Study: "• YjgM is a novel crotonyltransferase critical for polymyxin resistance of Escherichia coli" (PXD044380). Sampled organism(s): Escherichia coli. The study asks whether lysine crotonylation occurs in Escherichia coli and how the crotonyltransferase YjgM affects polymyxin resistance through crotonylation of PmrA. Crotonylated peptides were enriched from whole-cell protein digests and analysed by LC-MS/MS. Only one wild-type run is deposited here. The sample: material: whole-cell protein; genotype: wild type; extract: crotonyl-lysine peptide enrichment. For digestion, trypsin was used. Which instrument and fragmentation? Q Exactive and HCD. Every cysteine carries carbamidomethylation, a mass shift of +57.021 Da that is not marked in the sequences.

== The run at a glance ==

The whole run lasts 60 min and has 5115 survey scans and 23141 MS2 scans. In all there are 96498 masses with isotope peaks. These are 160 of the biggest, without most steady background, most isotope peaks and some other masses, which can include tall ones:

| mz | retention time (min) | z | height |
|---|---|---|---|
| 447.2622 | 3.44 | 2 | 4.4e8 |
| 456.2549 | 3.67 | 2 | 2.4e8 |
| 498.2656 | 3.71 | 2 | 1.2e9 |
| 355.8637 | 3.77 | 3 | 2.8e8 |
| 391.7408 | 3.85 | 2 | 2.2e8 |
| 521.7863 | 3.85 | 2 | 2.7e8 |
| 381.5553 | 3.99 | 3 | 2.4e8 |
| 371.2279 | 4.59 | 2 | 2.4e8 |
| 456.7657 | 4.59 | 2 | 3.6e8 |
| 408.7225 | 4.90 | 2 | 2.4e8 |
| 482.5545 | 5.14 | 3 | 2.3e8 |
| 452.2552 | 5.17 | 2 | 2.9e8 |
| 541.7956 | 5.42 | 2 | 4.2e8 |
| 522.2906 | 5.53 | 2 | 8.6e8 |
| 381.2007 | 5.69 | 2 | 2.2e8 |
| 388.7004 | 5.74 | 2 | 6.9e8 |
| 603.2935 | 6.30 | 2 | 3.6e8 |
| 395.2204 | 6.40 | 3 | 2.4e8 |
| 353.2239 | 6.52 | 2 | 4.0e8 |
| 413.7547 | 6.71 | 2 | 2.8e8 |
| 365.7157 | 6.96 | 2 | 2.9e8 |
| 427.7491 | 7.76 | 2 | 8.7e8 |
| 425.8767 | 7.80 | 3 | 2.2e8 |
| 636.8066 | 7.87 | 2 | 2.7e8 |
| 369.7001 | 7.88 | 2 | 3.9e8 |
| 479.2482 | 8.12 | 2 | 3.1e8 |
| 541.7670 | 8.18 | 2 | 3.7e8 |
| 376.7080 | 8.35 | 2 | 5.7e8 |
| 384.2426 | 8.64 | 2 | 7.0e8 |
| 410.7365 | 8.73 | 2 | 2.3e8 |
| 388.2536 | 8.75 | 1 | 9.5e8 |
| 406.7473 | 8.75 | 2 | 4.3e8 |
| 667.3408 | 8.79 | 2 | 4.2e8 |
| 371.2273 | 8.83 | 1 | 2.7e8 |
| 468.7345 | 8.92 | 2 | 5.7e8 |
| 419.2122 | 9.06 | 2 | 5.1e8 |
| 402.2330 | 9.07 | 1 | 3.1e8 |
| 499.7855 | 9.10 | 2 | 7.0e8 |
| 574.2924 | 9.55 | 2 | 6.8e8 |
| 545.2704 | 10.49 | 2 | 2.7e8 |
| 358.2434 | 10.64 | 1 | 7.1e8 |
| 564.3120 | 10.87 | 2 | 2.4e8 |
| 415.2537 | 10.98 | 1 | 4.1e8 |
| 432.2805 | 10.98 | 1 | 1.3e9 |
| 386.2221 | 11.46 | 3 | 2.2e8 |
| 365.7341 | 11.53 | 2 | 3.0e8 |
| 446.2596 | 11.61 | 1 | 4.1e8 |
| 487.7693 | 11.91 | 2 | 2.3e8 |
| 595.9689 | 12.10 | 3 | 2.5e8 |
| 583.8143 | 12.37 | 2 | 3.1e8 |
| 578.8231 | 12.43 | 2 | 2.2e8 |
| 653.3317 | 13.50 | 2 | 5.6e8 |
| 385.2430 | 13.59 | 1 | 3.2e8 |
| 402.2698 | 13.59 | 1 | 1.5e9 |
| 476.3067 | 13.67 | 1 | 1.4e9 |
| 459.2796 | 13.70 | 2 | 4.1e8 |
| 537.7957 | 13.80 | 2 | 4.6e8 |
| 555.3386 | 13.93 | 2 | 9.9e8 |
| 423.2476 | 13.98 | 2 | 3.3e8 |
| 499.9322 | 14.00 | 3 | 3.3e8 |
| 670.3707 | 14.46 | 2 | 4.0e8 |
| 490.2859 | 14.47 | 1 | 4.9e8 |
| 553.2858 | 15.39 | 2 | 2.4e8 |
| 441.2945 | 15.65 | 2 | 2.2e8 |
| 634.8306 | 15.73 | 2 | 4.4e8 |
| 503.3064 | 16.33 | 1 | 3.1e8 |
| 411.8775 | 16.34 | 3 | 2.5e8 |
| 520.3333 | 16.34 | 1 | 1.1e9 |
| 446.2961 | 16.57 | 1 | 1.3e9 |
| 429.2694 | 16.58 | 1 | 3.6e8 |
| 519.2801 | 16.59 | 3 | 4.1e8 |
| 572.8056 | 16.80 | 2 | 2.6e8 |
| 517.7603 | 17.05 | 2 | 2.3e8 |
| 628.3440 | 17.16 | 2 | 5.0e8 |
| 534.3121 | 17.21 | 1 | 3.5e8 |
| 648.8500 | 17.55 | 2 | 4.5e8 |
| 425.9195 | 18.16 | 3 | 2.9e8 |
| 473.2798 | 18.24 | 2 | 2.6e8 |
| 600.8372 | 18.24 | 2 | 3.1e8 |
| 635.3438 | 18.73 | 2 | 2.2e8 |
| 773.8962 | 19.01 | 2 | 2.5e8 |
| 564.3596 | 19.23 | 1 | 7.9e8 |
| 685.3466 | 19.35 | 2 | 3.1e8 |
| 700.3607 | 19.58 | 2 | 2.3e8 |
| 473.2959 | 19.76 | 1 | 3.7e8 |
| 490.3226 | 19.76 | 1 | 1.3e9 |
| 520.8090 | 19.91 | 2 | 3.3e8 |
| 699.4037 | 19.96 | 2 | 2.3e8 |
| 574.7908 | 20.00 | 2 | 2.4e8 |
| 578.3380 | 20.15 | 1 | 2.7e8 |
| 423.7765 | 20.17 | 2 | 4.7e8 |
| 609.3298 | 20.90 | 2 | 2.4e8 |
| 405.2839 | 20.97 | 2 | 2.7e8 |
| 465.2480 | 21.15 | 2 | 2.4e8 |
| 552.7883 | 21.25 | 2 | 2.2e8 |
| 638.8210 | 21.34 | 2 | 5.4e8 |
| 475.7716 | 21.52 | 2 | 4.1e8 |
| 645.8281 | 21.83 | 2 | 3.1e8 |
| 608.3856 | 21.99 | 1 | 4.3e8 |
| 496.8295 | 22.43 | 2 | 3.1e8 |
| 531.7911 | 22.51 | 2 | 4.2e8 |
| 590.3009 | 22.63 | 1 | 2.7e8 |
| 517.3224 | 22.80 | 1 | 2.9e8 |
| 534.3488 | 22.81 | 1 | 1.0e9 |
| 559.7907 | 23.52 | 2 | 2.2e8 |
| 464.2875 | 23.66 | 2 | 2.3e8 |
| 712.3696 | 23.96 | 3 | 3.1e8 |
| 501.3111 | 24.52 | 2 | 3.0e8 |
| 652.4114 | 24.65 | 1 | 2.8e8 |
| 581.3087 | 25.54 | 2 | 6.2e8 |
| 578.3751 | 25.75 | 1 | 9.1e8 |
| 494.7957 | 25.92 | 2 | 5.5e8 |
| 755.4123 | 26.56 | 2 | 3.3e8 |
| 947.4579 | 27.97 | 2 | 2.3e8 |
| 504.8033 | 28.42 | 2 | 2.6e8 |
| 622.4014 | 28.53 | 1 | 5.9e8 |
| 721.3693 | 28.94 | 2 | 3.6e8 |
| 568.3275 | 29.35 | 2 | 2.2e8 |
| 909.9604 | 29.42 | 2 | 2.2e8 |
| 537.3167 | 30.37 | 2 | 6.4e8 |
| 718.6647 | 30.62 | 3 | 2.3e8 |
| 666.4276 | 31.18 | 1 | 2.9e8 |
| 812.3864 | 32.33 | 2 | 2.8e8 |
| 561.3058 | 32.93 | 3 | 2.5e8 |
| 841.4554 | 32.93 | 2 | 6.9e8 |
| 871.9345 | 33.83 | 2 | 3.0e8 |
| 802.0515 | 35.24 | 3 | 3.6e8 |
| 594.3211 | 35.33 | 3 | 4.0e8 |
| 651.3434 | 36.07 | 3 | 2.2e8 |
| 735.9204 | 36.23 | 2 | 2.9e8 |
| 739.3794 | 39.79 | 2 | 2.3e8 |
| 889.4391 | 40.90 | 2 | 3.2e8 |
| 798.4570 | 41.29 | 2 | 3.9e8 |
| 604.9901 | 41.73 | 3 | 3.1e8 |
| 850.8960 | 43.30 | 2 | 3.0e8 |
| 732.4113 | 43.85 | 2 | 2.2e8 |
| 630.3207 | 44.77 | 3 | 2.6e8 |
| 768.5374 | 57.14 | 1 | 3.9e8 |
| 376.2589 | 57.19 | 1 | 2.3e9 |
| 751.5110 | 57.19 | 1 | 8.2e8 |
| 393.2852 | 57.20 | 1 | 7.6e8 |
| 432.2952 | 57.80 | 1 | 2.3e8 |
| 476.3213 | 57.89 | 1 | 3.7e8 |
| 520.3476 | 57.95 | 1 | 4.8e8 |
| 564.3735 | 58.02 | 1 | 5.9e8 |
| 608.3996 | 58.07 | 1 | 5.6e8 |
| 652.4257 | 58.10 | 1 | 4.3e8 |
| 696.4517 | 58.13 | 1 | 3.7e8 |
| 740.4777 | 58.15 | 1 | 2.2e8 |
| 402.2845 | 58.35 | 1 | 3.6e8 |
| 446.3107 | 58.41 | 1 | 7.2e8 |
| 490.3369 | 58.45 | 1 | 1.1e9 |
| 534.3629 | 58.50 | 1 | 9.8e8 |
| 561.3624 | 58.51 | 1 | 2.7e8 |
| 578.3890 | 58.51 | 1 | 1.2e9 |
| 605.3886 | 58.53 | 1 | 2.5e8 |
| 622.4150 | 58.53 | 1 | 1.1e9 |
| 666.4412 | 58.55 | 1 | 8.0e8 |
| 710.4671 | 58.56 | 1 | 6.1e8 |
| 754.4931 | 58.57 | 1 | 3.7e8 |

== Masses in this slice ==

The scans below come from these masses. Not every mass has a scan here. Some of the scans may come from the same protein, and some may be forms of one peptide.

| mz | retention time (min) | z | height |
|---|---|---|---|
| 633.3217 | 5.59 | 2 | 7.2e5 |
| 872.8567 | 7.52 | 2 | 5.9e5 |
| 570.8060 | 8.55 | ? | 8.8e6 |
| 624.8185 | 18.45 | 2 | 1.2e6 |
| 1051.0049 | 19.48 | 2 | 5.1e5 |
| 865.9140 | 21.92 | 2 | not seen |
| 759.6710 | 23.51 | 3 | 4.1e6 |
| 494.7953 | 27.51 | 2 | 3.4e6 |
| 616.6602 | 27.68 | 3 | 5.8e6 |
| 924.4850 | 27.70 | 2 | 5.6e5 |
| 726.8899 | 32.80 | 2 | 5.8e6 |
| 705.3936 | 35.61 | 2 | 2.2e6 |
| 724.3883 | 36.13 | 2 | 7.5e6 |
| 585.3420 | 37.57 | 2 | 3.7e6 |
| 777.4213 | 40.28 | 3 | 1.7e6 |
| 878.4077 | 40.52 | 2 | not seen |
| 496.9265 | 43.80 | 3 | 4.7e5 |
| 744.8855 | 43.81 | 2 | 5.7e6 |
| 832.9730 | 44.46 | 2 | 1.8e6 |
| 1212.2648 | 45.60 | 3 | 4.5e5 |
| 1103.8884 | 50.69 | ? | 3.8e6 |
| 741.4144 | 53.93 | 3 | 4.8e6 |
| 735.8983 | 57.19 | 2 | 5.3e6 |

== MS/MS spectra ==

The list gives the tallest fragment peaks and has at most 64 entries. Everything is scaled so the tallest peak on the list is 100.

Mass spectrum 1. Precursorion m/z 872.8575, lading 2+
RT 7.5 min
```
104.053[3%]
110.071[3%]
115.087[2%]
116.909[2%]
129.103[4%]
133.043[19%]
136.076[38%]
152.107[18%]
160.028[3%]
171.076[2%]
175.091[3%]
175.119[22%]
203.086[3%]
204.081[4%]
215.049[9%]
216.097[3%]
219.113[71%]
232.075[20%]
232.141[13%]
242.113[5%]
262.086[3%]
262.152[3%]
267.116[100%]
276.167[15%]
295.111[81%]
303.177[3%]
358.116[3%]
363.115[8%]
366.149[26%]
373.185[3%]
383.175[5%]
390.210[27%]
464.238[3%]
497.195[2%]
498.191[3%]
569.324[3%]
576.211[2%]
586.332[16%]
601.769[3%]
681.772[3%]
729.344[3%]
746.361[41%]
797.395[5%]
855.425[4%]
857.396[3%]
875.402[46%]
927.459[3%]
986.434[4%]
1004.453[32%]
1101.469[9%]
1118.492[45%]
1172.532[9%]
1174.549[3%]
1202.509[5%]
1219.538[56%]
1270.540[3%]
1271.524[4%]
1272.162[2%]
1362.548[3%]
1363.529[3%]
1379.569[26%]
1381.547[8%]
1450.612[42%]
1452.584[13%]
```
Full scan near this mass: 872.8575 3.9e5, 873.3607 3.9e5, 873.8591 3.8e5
Ions assigned:
104.053  imm M
133.043  imm C(cam)
136.076  imm Y
175.091  int MA-CO
175.119  y1
203.086  int MA
204.081  int AC-CO
216.097  int TN
232.075  int AC
262.086  int CT
267.116  a2
276.167  y2
295.111  b2
363.115  int MAC
366.149  b3
373.185  y3-NH3
390.210  y3
586.332  y4
681.772  y10-NH3 2+
746.361  y5
857.396  y6-H2O
875.402  y6
986.434  y7-H2O
1004.453  y7
1101.469  y8-NH3
1118.492  y8
1202.509  y9-NH3
1219.538  y9
1362.548  y10-NH3
1379.569  y10
1450.612  y11
Best candidate: YMACTNEECK[Crotonyl]NTR - 0.99
Protein: DNA topoisomerase 1 (topA, P06612)

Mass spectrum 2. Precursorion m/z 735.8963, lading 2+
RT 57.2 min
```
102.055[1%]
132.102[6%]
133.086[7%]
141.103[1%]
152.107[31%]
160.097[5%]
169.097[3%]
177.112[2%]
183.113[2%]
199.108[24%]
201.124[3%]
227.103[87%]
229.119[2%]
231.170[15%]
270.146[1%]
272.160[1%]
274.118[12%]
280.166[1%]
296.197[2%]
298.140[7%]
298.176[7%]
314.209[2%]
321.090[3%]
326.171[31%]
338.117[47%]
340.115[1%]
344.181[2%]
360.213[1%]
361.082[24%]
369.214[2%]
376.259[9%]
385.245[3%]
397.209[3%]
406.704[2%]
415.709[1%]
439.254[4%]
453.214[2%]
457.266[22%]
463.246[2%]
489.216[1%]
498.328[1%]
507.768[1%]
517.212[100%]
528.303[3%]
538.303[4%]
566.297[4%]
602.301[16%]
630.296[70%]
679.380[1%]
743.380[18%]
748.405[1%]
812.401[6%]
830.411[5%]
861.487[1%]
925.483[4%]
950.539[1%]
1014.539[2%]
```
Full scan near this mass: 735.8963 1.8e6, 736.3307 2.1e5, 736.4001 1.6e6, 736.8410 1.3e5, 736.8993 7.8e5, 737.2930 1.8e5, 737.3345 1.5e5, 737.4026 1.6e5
Ions assigned: no assignments
Best candidate: no peptide assigned

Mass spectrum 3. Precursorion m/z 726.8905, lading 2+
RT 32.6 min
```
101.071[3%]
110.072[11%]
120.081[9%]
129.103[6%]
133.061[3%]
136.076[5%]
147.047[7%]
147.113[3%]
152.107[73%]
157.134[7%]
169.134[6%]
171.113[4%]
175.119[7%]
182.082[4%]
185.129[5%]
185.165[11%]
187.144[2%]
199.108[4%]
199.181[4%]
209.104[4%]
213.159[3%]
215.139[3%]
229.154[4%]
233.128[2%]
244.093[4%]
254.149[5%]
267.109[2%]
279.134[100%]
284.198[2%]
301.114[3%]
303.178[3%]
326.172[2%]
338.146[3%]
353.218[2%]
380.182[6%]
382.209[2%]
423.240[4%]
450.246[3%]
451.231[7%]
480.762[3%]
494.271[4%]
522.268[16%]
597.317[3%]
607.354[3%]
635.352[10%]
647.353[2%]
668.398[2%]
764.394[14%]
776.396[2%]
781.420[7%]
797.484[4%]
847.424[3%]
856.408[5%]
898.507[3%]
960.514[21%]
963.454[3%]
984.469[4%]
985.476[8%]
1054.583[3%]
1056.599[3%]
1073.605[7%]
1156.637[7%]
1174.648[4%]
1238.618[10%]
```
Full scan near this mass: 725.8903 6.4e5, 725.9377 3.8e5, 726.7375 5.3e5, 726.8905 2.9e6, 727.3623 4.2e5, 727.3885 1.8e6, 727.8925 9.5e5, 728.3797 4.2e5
Ions assigned:
110.072  imm H
136.076  imm Y
157.134  a2
171.113  int TP-CO
182.082  y1
185.129  b2
187.144  int LT-CO
199.108  int TP
209.104  int HA
215.139  int LT
267.109  int EH
279.134  y2
326.172  int EK[Crotonyl]
338.146  int AEH
380.182  y3
451.231  b4
480.762  b8 2+
494.271  a5
522.268  b5
607.354  a6
635.352  b6
764.394  b7
960.514  b8
1073.605  b9
1156.637  b10-H2O
1174.648  b10
Best candidate: LAEHALEK[Crotonyl]LTPY - 0.90
Protein: Aerobic glycerol-3-phosphate dehydrogenase (glpD, P13035)

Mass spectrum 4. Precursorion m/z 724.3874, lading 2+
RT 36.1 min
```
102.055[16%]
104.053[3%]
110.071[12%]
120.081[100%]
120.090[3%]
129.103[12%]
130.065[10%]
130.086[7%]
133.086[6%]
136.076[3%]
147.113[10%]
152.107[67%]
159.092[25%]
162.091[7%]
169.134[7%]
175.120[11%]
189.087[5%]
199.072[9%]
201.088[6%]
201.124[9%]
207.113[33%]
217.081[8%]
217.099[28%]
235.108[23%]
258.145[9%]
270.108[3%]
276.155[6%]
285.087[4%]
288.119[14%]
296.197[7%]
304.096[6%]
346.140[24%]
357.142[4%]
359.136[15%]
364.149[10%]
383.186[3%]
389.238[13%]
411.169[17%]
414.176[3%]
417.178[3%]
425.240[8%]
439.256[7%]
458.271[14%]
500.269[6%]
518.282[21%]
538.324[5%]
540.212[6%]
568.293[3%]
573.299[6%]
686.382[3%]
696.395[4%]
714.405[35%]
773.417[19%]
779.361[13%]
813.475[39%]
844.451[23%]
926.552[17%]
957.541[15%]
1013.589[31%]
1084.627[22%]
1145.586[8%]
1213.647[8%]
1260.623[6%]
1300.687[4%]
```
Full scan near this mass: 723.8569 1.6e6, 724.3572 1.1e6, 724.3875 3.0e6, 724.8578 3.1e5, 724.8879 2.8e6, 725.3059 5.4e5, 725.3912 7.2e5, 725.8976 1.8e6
Ions assigned:
102.055  imm E
120.081  imm F
129.103  y1-H2O
130.086  y1-NH3
147.113  y1
189.087  int SE-CO
199.072  int SE-H2O
201.088  int EA
201.124  int SL
207.113  a2
217.081  int SE
217.099  b2-H2O
235.108  b2
258.145  y2-H2O
270.108  int SEA-H2O
276.155  y2
288.119  int SEA
296.197  int VK[Crotonyl]
346.140  b3-H2O
364.149  b3
389.238  y3
417.178  b4-H2O
425.240  int VK[Crotonyl]E
439.256  int K[Crotonyl]EL
500.269  y4-H2O
518.282  y4
538.324  int LVK[Crotonyl]E
696.395  y5-H2O
714.405  y5
813.475  y6
926.552  y7
1013.589  y8
1084.627  y9
1300.687  y11
Best candidate: FSEASLVK[Crotonyl]ELEK - 0.99
Protein: DNA topoisomerase 1 (topA, P06612)

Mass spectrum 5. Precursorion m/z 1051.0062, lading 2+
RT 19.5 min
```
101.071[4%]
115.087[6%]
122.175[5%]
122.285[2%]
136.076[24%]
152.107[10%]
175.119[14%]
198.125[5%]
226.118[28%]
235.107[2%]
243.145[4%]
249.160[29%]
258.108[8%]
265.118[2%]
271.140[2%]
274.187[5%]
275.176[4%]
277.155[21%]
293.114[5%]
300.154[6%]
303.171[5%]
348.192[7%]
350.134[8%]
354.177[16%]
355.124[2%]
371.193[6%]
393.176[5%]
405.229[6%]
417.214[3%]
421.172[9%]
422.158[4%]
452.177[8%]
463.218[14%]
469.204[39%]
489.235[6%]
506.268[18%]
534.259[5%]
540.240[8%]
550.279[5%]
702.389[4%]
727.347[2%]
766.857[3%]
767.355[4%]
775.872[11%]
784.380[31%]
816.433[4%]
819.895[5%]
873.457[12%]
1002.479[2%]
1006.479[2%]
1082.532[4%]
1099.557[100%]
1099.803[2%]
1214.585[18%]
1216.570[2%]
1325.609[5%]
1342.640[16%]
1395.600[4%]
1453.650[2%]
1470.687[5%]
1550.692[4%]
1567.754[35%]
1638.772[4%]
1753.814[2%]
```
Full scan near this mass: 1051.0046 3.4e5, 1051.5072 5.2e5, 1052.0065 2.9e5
Ions assigned:
101.071  imm Q
136.076  imm Y
175.119  y1
198.125  int PQ-CO
226.118  int PQ
249.160  a2
258.108  int ADA
274.187  y2
277.155  b2
300.154  int LAD
348.192  b3
354.177  int PQQ
371.193  int LADA
405.229  y3
463.218  b4
469.204  int PQQD
506.268  y4
534.259  b5
550.279  y9 2+
702.389  y5
727.347  y12-NH3 2+
775.872  y13-NH3 2+
784.380  y13 2+
816.433  y6
819.895  y14 2+
873.457  y7
1082.532  y9-NH3
1099.557  y9
1214.585  y10
1325.609  y11-NH3
1342.640  y11
1453.650  y12-NH3
1470.687  y12
1567.754  y13
1638.772  y14
1753.814  y15
Best candidate: YLADAPQQDPEGNK[Crotonyl]TMVR - 0.99
Protein: DNA topoisomerase 1 (topA, P06612)

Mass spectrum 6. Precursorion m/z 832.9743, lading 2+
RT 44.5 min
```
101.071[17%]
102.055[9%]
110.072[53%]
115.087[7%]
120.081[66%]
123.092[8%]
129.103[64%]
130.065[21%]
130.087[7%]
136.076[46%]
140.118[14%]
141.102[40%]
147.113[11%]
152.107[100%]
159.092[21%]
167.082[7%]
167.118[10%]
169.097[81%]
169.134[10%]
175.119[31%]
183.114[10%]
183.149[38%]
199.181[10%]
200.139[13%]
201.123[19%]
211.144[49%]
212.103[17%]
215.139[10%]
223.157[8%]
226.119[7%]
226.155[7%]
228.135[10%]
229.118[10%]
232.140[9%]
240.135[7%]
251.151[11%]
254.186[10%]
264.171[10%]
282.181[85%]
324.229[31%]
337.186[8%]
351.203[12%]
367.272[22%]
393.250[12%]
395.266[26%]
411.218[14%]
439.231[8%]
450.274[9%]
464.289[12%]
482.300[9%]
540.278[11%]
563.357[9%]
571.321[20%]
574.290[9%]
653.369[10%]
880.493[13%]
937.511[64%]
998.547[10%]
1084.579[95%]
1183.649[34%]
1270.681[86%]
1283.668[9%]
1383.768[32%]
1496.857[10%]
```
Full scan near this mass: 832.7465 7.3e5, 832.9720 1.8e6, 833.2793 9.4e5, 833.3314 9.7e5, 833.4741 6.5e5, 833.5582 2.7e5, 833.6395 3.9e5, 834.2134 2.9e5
Ions assigned:
120.081  imm F
136.076  imm Y
141.102  a2
169.097  b2
175.119  y1
183.114  int LS-H2O
183.149  int PL-CO
200.139  int GK[Acetyl]-CO
201.123  int LS
211.144  int PL
215.139  int LT
228.135  int GK[Acetyl]
254.186  a3
264.171  b3-H2O
282.181  b3
324.229  int PLL
367.272  a4
395.266  b4
439.231  y3
464.289  b5-H2O
482.300  b5
540.278  y4
563.357  b6-H2O
653.369  y5
880.493  y7
937.511  y8
1084.579  y9
1183.649  y10
1270.681  y11
1383.768  y12
1496.857  y13
Best candidate: APLLSVFGGK[Acetyl]LTTYR - 0.90
Protein: Aerobic glycerol-3-phosphate dehydrogenase (glpD, P13035)

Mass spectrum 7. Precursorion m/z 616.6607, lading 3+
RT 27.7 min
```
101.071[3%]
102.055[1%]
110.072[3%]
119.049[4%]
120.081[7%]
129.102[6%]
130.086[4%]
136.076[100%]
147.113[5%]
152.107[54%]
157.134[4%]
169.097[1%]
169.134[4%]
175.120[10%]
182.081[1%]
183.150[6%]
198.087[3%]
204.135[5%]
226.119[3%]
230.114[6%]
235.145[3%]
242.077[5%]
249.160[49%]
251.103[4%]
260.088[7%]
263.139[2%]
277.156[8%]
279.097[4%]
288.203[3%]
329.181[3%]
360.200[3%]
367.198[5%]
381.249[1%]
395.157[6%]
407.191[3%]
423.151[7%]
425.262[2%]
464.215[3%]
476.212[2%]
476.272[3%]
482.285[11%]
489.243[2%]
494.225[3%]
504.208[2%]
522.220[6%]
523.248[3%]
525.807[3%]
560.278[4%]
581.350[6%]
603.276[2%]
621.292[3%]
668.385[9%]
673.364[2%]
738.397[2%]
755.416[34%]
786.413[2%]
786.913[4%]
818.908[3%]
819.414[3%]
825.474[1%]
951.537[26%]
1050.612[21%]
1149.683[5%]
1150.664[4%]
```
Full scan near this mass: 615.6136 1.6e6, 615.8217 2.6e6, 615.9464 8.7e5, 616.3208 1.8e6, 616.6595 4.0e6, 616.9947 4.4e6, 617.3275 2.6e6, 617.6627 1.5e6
Ions assigned:
110.072  imm H
136.076  imm Y
175.120  y1
235.145  int YV-CO
242.077  int GSD-H2O
249.160  a2
251.103  int DY-CO
260.088  int GSD
263.139  int YV
277.156  b2
279.097  int DY
288.203  y2
423.151  int GSDY
425.262  y3
476.272  y8 2+
482.285  y4
525.807  y9 2+
581.350  y5
668.385  y6
738.397  y7-NH3
755.416  y7
786.413  y14 2+
951.537  y8
1050.612  y9
1149.683  y10
Best candidate: YLGSDYVVK[Crotonyl]SSVGHIR - 0.99
Protein: DNA topoisomerase 1 (topA, P06612)

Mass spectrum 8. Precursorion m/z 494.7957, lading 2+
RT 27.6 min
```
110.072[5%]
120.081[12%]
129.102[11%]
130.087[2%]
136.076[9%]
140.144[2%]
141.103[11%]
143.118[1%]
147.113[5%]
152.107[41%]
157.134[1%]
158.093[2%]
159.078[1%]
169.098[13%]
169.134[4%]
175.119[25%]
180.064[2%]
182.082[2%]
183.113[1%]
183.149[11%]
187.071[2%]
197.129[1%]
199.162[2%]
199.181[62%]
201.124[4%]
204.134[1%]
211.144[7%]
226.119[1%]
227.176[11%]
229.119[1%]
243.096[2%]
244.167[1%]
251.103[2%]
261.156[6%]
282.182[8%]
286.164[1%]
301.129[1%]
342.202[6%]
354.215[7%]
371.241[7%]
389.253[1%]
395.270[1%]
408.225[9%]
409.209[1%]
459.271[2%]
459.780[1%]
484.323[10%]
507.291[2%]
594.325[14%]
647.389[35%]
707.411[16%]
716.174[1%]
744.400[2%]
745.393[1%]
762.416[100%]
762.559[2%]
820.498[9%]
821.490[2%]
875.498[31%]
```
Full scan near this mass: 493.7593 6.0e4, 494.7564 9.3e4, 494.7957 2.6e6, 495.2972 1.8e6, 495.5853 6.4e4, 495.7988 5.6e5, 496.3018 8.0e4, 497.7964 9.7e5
Against scan 6, this peptide measures about 676.36 Da lighter. Recurring here: that scan's b2, b3 and b4. Moved by the same mass: scan 6's y7 to 204.134 (y2 here), y8 to 261.156 (y3 here), y9 to 408.225 (y4 here), y10 to 507.291 (y5 here), y11 to 594.325 (y6 here).
Ions assigned:
120.081  imm F
129.102  y1-H2O
130.087  y1-NH3
141.103  a2
147.113  y1
169.098  b2
204.134  y2
261.156  y3
282.182  b3
395.270  b4
408.225  y4
507.291  y5
594.325  y6
707.411  y7
820.498  y8
Best candidate: APLLSVFGGK - 0.99
Protein: Aerobic glycerol-3-phosphate dehydrogenase (glpD, P13035)

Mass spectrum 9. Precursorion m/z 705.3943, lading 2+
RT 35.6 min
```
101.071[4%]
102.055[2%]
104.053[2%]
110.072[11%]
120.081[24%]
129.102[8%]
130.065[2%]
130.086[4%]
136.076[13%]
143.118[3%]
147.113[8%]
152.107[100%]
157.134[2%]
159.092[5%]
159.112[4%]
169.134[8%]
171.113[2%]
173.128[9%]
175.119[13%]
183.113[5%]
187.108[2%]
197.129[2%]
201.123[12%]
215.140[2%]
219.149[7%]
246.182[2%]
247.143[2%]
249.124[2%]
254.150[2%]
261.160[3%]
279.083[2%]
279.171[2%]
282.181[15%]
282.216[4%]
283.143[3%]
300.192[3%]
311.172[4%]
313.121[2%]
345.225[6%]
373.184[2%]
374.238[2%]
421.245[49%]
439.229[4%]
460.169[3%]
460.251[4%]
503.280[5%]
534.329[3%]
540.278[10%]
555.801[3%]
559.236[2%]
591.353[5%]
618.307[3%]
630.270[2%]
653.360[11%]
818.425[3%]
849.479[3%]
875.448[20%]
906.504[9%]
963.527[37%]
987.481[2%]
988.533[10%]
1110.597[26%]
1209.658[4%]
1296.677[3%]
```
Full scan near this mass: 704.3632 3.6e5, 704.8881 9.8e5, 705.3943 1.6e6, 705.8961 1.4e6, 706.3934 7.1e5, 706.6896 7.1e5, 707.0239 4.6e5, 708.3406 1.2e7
Compared with scan 6, the neutral mass is about 255.16 Da lighter. Shared peaks include that scan's y1, y3, y4 and y5.
Ions assigned:
120.081  imm F
136.076  imm Y
173.128  a2
175.119  y1
183.113  b2-H2O
201.123  b2
282.181  b3-H2O
300.192  b3
311.172  int GGK[Crotonyl]
439.229  y3
540.278  y4
555.801  y9 2+
653.360  y5
849.479  y6
906.504  y7
963.527  y8
1110.597  y9
1209.658  y10
1296.677  y11
Best candidate: LSVFGGK[Crotonyl]LTTYR - 0.90
Protein: Aerobic glycerol-3-phosphate dehydrogenase (glpD, P13035)

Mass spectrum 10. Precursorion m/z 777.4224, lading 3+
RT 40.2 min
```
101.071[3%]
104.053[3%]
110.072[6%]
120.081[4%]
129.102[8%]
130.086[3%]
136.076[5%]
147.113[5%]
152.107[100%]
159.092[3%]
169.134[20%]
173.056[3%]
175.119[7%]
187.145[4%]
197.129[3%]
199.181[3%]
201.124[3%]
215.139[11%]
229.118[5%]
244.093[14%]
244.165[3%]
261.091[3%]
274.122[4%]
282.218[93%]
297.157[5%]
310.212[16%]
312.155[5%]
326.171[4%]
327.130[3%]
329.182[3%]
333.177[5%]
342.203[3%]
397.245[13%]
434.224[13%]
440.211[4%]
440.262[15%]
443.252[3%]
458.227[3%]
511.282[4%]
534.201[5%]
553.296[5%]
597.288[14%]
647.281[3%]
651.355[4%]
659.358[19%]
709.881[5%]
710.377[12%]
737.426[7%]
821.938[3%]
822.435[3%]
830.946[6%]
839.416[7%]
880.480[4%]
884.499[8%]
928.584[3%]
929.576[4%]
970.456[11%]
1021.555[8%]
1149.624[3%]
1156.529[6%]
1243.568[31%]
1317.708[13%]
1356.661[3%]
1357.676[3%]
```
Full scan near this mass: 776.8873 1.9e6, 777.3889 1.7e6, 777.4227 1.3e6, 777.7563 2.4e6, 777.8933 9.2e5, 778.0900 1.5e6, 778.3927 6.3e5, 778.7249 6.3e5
Ions assigned:
101.071  imm Q
110.072  imm H
120.081  imm F
173.056  b2
175.119  y1
244.093  b3
297.157  int PAQ
342.203  int LVE
440.211  b5-H2O
440.262  y4
443.252  int TLVE
458.227  b5
511.282  y8 2+
553.296  b6-H2O
659.358  y11 2+
709.881  y12 2+
737.426  y6
821.938  y14-H2O 2+
822.435  y14-NH3 2+
830.946  y14 2+
880.480  y15 2+
884.499  y7
1021.555  y8
1149.624  y9
1317.708  y11
Best candidate: GDALTLVELTPAQHFTK[Crotonyl]PPAR - 0.99
Protein: DNA topoisomerase 1 (topA, P06612)

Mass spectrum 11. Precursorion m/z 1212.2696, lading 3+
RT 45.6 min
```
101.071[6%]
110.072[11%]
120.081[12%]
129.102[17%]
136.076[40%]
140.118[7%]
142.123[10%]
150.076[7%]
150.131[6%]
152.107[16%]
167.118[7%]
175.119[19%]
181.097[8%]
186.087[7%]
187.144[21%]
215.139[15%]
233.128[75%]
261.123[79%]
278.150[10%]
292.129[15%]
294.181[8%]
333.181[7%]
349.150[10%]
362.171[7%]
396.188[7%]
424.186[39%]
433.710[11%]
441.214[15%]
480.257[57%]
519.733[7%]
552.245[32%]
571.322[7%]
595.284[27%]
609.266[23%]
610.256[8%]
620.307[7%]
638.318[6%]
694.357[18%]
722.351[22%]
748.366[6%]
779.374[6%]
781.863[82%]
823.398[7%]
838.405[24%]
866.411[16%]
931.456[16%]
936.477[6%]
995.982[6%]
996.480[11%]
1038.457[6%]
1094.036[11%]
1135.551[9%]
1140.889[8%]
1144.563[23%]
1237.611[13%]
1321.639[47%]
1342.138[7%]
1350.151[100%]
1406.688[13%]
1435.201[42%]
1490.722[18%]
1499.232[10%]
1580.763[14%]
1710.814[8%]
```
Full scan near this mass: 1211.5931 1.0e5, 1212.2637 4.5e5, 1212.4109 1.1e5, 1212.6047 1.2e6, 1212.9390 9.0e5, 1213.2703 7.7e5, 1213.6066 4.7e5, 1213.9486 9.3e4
Ions assigned:
101.071  imm Q
136.076  imm Y
175.119  y1
186.087  int QG
187.144  a2
215.139  b2
233.128  int PY-CO
261.123  int PY
292.129  int YQ
294.181  b3-H2O
349.150  int YQG
362.171  int TPY
424.186  int PYY
433.710  y7 2+
480.257  y4
519.733  y9 2+
552.245  int PYYQ
595.284  y5
609.266  int PYYQG
620.307  b5-H2O
638.318  b5
722.351  int PYYQGI
748.366  b6-H2O
781.863  y15 2+
823.398  b7
838.405  y16 2+
866.411  y7
931.456  y18 2+
936.477  b8
995.982  y19 2+
996.480  y19 2+ isotope
1038.457  y9
1094.036  y20 2+
1135.551  y21-H2O 2+
1140.889  y31 3+
1144.563  y21 2+
1237.611  y22 2+
1321.639  y24 2+
1350.151  y25 2+
1406.688  y26 2+
1435.201  y27 2+
1490.722  y28-NH3 2+
1499.232  y28 2+
1580.763  y29 2+
1710.814  y31 2+
Best candidate: LTPYYQGIGPAWTK[Crotonyl]ESVLPGGAIEGDRDDYAAR - 0.99
Protein: Aerobic glycerol-3-phosphate dehydrogenase (glpD, P13035)

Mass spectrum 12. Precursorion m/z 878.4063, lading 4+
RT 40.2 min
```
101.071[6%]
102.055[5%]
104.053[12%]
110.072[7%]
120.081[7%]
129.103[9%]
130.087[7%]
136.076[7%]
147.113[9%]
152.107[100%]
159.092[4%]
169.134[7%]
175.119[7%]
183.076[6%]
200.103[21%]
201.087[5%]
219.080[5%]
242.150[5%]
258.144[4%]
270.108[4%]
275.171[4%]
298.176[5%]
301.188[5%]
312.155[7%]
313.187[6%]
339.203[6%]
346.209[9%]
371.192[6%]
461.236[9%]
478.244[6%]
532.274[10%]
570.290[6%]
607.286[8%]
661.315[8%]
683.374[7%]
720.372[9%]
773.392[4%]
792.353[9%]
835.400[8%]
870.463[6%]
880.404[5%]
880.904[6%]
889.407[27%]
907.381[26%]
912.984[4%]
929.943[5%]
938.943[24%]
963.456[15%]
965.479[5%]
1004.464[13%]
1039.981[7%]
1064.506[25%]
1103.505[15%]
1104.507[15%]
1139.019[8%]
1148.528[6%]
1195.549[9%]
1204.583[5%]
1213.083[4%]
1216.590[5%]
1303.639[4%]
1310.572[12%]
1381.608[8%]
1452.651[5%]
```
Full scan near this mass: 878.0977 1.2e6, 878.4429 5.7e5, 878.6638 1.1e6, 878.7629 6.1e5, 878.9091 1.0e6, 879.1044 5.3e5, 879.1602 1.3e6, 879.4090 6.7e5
Ions assigned:
101.071  imm Q
102.055  a1
104.053  imm M
110.072  imm H
129.103  y1-H2O
130.087  y1-NH3
147.113  y1
183.076  int EA-H2O
200.103  int AQ
201.087  int EA
258.144  y2-NH3
275.171  y2
312.155  int K[Crotonyl]D
313.187  int VNV
346.209  y3
461.236  y4
532.274  y5
661.315  y6
792.353  y7
880.404  b16-H2O 2+
880.904  b16-NH3 2+
889.407  b16 2+
907.381  y8
929.943  b17-H2O 2+
938.943  b17 2+
1004.464  b18 2+
1039.981  b19 2+
1103.505  y9
1104.507  b20 2+
1139.019  b21-H2O 2+
1195.549  b22-H2O 2+
1216.590  y10
Best candidate: ENSQEAHEAIRPSDVNVMAESLK[Crotonyl]DMEADAQK - 0.99
Protein: DNA topoisomerase 1 (topA, P06612)

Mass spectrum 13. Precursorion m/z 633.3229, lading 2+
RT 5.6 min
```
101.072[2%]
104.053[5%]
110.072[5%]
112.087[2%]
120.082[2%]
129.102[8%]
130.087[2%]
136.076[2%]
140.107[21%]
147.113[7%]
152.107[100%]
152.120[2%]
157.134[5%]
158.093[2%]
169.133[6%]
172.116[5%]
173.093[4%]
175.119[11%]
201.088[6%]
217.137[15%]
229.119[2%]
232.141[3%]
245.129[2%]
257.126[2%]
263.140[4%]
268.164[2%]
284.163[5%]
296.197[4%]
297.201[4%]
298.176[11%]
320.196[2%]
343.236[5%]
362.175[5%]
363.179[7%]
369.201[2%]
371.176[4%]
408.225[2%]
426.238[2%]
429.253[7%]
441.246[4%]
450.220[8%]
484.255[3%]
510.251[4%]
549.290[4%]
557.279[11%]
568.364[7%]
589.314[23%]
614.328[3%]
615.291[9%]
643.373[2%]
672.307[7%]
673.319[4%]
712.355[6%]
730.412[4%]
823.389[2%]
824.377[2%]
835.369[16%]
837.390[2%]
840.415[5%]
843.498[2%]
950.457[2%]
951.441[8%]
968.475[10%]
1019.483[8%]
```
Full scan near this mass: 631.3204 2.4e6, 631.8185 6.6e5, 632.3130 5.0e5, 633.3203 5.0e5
Ions assigned:
101.072  imm Q
129.102  y1-H2O
130.087  y1-NH3
136.076  imm Y
147.113  y1
298.176  b2
408.225  b3-H2O
426.238  b3
450.220  y4
549.290  y5
712.355  y6
823.389  y7-NH3
840.415  y7
950.457  y8-H2O
951.441  y8-NH3
968.475  y8
Best candidate: TK[Crotonyl]QQYVSSEK - 0.99
Protein: DNA topoisomerase 1 (topA, P06612)

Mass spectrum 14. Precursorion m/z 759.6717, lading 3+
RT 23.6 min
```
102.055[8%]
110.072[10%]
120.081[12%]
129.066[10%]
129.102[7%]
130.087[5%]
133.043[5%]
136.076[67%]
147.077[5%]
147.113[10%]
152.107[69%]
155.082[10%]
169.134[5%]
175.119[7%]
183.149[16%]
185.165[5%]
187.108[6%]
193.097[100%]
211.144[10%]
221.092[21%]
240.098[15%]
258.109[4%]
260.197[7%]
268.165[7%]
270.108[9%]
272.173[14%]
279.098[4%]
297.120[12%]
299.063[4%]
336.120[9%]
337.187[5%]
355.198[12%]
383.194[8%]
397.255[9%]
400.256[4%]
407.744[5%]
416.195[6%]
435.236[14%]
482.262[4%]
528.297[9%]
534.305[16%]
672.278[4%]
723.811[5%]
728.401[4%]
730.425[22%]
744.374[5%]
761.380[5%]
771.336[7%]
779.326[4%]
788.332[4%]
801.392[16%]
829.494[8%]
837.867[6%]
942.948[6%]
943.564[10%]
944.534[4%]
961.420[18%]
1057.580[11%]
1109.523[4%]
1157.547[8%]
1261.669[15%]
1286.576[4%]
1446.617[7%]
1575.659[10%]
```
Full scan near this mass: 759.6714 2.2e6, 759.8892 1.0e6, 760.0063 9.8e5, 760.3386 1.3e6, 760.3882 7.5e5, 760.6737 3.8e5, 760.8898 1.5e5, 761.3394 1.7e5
Ions assigned:
102.055  imm E
110.072  imm H
129.102  y1-H2O
130.087  y1-NH3
133.043  imm C(cam)
136.076  imm Y
147.113  y1
155.082  int GP
183.149  int PI-CO
193.097  a2
211.144  int PI
221.092  b2
260.197  y2
268.165  int GPI
270.108  int DGP
279.098  int YD
336.120  b3
383.194  int DGPI
397.255  y3
528.297  y4
723.811  y11 2+
744.374  y6
779.326  y12-H2O 2+
788.332  y12 2+
801.392  y7
837.867  y13 2+
961.420  y8
1157.547  y9
1286.576  y10
1446.617  y11
1575.659  y12
Best candidate: GYDGPIVECEK[Crotonyl]CGSEMHLK - 0.99
Protein: DNA topoisomerase 1 (topA, P06612)

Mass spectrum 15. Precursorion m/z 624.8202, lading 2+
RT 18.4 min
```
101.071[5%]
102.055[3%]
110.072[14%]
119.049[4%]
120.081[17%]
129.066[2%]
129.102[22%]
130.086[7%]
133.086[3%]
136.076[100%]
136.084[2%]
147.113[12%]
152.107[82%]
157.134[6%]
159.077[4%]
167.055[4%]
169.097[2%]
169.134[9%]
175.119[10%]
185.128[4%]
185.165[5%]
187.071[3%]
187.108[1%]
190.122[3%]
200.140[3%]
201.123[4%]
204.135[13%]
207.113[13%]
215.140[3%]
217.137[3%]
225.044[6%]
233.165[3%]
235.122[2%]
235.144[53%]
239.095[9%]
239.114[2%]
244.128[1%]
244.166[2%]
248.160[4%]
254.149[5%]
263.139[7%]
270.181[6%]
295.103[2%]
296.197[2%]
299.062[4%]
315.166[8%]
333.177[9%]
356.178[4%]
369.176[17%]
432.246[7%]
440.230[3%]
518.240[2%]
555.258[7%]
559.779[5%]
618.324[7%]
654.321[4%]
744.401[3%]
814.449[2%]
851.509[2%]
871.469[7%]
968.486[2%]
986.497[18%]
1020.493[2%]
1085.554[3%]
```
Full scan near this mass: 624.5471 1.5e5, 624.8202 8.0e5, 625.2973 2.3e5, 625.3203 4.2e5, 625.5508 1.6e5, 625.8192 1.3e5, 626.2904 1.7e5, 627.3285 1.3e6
Ions assigned:
102.055  imm E
129.102  y1-H2O
130.086  y1-NH3
136.076  imm Y
147.113  y1
159.077  int EG-CO
187.071  int EG
187.108  y2-NH3
204.135  y2
235.144  a2
254.149  int GK[Crotonyl]
263.139  b2
315.166  y3-H2O
333.177  y3
369.176  int DGK[Crotonyl]
432.246  y4
440.230  int GK[Crotonyl]W
555.258  int DGK[Crotonyl]W
618.324  y5
814.449  y6
871.469  y7
968.486  y8-H2O
986.497  y8
Best candidate: YVDGK[Crotonyl]WVEGK - 0.90
Protein: DNA topoisomerase 1 (topA, P06612)

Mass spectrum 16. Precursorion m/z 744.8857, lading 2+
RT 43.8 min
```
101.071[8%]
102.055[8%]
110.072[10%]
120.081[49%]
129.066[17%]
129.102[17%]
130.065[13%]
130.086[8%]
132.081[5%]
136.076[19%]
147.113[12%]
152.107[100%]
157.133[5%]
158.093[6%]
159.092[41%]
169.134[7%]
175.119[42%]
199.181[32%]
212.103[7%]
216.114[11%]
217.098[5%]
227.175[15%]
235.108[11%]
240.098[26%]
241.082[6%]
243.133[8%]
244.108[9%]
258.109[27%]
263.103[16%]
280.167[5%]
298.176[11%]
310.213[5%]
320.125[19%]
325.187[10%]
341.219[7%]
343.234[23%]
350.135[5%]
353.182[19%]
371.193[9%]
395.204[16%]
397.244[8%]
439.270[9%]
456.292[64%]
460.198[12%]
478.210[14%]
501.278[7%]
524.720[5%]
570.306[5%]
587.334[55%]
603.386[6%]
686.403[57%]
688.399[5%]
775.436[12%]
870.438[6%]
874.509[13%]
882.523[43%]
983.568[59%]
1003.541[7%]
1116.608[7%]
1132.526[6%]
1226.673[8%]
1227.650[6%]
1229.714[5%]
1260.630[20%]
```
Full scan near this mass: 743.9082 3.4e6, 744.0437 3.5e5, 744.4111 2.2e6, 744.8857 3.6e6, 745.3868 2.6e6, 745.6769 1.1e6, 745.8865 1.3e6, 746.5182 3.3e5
Ions assigned:
120.081  imm F
158.093  y1-NH3
159.092  imm W
175.119  y1
216.114  int GW-CO
235.108  a2
244.108  int GW
263.103  b2
280.167  int TK[Crotonyl]-H2O
298.176  int TK[Crotonyl]
320.125  b3
397.244  int TK[Crotonyl]V
439.270  y4-NH3
456.292  y4
570.306  y5-NH3
587.334  y5
686.403  y6
882.523  y7
983.568  y8
1226.673  y10
Best candidate: FDGWTK[Crotonyl]VMPALR - 0.99
Protein: DNA topoisomerase 1 (topA, P06612)

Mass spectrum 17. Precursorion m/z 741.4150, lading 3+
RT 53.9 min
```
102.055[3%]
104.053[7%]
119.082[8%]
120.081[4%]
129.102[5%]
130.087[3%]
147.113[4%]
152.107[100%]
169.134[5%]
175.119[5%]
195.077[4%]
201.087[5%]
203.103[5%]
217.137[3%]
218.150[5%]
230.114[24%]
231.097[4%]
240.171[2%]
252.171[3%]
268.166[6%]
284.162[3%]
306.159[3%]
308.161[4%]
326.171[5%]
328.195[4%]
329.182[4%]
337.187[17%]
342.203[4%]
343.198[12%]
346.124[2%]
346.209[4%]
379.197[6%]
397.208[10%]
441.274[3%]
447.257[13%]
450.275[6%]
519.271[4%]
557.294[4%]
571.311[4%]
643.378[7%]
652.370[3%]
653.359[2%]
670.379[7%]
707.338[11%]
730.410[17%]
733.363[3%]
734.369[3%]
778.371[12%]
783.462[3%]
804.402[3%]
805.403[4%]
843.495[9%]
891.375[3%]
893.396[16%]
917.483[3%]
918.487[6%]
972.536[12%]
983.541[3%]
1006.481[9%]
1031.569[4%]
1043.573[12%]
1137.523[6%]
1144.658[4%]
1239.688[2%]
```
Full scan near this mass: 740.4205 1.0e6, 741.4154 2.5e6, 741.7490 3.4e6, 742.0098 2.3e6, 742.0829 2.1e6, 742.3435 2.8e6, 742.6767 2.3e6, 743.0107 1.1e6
Ions assigned: no assignments
Best candidate: none found

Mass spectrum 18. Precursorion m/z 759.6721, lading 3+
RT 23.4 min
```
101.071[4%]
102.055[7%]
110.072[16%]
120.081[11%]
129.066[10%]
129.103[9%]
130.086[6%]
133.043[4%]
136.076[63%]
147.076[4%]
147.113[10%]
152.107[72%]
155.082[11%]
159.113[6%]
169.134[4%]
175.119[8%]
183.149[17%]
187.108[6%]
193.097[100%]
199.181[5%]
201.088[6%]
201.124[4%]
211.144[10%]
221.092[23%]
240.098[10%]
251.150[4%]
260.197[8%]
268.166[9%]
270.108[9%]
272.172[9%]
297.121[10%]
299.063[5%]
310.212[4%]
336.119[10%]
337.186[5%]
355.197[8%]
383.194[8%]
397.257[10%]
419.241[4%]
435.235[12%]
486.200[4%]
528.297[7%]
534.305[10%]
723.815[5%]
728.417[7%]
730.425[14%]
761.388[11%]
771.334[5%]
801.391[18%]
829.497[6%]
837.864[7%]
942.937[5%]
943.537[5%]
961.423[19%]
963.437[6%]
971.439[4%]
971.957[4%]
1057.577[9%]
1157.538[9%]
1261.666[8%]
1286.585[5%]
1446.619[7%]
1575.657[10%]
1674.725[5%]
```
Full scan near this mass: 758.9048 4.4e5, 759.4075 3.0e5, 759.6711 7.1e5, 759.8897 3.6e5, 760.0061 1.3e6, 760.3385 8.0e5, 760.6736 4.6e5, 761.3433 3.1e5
Same precursor as scan 14 and at about the same time. Recurring here: scan 14's y7, y8, y9, y10, y11, y11 2+, y12 and y13 2+.
Ions assigned:
102.055  imm E
110.072  imm H
129.103  y1-H2O
130.086  y1-NH3
133.043  imm C(cam)
136.076  imm Y
147.113  y1
155.082  int GP
183.149  int PI-CO
193.097  a2
211.144  int PI
221.092  b2
251.150  int HL
260.197  y2
268.166  int GPI
270.108  int DGP
310.212  int PIV
336.119  b3
383.194  int DGPI
397.257  y3
486.200  int CEK[Crotonyl]
528.297  y4
723.815  y11 2+
801.391  y7
837.864  y13 2+
942.937  y15 2+
961.423  y8
971.439  y16 2+
1157.538  y9
1286.585  y10
1446.619  y11
1575.657  y12
1674.725  y13
Best candidate: GYDGPIVECEK[Crotonyl]CGSEMHLK - 0.99
Protein: DNA topoisomerase 1 (topA, P06612)

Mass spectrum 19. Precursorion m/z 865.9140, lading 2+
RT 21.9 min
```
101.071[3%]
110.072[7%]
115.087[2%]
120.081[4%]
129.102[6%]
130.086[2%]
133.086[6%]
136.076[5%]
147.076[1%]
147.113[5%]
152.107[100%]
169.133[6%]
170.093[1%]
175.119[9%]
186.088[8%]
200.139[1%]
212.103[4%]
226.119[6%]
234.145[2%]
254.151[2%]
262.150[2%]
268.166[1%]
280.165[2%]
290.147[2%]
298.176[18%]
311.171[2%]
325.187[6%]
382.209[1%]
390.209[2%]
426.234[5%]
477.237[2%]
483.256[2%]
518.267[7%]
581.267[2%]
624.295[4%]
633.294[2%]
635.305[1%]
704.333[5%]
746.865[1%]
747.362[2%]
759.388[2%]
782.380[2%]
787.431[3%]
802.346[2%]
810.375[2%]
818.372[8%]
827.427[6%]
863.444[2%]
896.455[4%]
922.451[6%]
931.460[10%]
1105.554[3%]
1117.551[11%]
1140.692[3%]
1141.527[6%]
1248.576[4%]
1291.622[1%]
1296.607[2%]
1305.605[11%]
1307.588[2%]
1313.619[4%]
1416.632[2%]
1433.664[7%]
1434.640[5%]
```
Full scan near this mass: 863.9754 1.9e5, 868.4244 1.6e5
Ions assigned:
101.071  imm Q
175.119  y1
262.150  y2
280.165  b2-H2O
298.176  b2
382.209  int K[Crotonyl]QG
390.209  y3
426.234  b3
483.256  b4
518.267  y4
633.294  y5
704.333  y6
818.372  y7
931.460  y8
1117.551  y9
1248.576  y10
1305.605  y11
1416.632  y12-NH3
1433.664  y12
Best candidate: TK[Crotonyl]QGMWLNADQQSR - 0.99
Protein: Aerobic glycerol-3-phosphate dehydrogenase (glpD, P13035)

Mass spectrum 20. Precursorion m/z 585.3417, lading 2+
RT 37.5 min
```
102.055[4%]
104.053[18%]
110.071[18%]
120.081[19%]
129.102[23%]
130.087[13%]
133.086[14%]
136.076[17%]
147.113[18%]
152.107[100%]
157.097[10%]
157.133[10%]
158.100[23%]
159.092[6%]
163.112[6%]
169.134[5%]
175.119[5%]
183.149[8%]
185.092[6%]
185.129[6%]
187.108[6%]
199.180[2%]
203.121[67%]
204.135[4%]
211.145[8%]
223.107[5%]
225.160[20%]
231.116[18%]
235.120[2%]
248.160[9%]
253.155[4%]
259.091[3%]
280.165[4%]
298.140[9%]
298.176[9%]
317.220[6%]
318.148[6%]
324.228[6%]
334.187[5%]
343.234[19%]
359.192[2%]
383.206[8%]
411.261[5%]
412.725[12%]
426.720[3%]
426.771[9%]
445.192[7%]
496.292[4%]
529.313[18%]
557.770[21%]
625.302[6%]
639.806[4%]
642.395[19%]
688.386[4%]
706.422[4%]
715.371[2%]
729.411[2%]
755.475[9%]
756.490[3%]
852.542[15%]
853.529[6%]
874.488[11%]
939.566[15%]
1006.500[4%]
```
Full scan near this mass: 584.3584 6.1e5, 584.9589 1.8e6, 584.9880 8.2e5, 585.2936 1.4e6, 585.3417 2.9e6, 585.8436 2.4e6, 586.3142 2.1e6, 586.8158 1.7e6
Ions assigned:
104.053  imm M
129.102  y1-H2O
130.087  y1-NH3
147.113  y1
159.092  imm W
203.121  a2
231.116  b2
280.165  int SPL-H2O
298.176  int SPL
318.148  b3
324.228  int PLL
343.234  y2
411.261  int SPLL
426.771  y6 2+
496.292  int LWK[Crotonyl]
529.313  y3
642.395  y4
755.475  y5
939.566  y7
Best candidate: MVSPLLWK[Crotonyl]K - 0.90
Protein: DNA topoisomerase 1 (topA, P06612)

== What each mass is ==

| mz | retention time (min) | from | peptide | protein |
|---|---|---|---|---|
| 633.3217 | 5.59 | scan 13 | TK[Crotonyl]QQYVSSEK | topA |
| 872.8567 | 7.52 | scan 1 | YMACTNEECK[Crotonyl]NTR | topA |
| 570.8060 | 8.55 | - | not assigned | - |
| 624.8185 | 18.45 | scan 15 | YVDGK[Crotonyl]WVEGK | topA |
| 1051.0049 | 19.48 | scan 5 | YLADAPQQDPEGNK[Crotonyl]TMVR | topA |
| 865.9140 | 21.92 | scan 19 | TK[Crotonyl]QGMWLNADQQSR | glpD |
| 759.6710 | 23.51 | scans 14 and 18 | GYDGPIVECEK[Crotonyl]CGSEMHLK | topA |
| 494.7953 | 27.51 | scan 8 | APLLSVFGGK | glpD |
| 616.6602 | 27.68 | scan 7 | YLGSDYVVK[Crotonyl]SSVGHIR | topA |
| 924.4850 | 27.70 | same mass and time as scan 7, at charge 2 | YLGSDYVVK[Crotonyl]SSVGHIR | topA |
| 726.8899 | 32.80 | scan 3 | LAEHALEK[Crotonyl]LTPY | glpD |
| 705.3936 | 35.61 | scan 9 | LSVFGGK[Crotonyl]LTTYR | glpD |
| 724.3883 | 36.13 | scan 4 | FSEASLVK[Crotonyl]ELEK | topA |
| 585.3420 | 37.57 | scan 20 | MVSPLLWK[Crotonyl]K | topA |
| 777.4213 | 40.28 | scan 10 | GDALTLVELTPAQHFTK[Crotonyl]PPAR | topA |
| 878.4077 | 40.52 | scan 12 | ENSQEAHEAIRPSDVNVMAESLK[Crotonyl]DMEADAQK | topA |
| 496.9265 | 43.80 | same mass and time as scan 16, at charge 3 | FDGWTK[Crotonyl]VMPALR | topA |
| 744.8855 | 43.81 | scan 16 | FDGWTK[Crotonyl]VMPALR | topA |
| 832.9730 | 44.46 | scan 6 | APLLSVFGGK[Acetyl]LTTYR | glpD |
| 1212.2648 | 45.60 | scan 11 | LTPYYQGIGPAWTK[Crotonyl]ESVLPGGAIEGDRDDYAAR | glpD |
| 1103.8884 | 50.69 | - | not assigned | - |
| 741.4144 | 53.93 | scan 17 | not assigned | - |
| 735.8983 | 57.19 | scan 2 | not assigned | - |

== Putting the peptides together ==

- Scans 1, 4, 5, 7, 10, 12, 13, 14, 15, 16, 18 and 20: 11 peptides of DNA topoisomerase 1 (topA, P06612). These scans cover residues 20-35, 178-186, 359-389, 431-442, 456-488, 703-721, 728-740, 813-830, 835-844 and 855-864 of its 865 residues.
- Scans 3, 6, 8, 9, 11 and 19: 6 peptides of Aerobic glycerol-3-phosphate dehydrogenase (glpD, P13035). These scans cover residues 345-359, 361-401 and 471-484 of its 501 residues.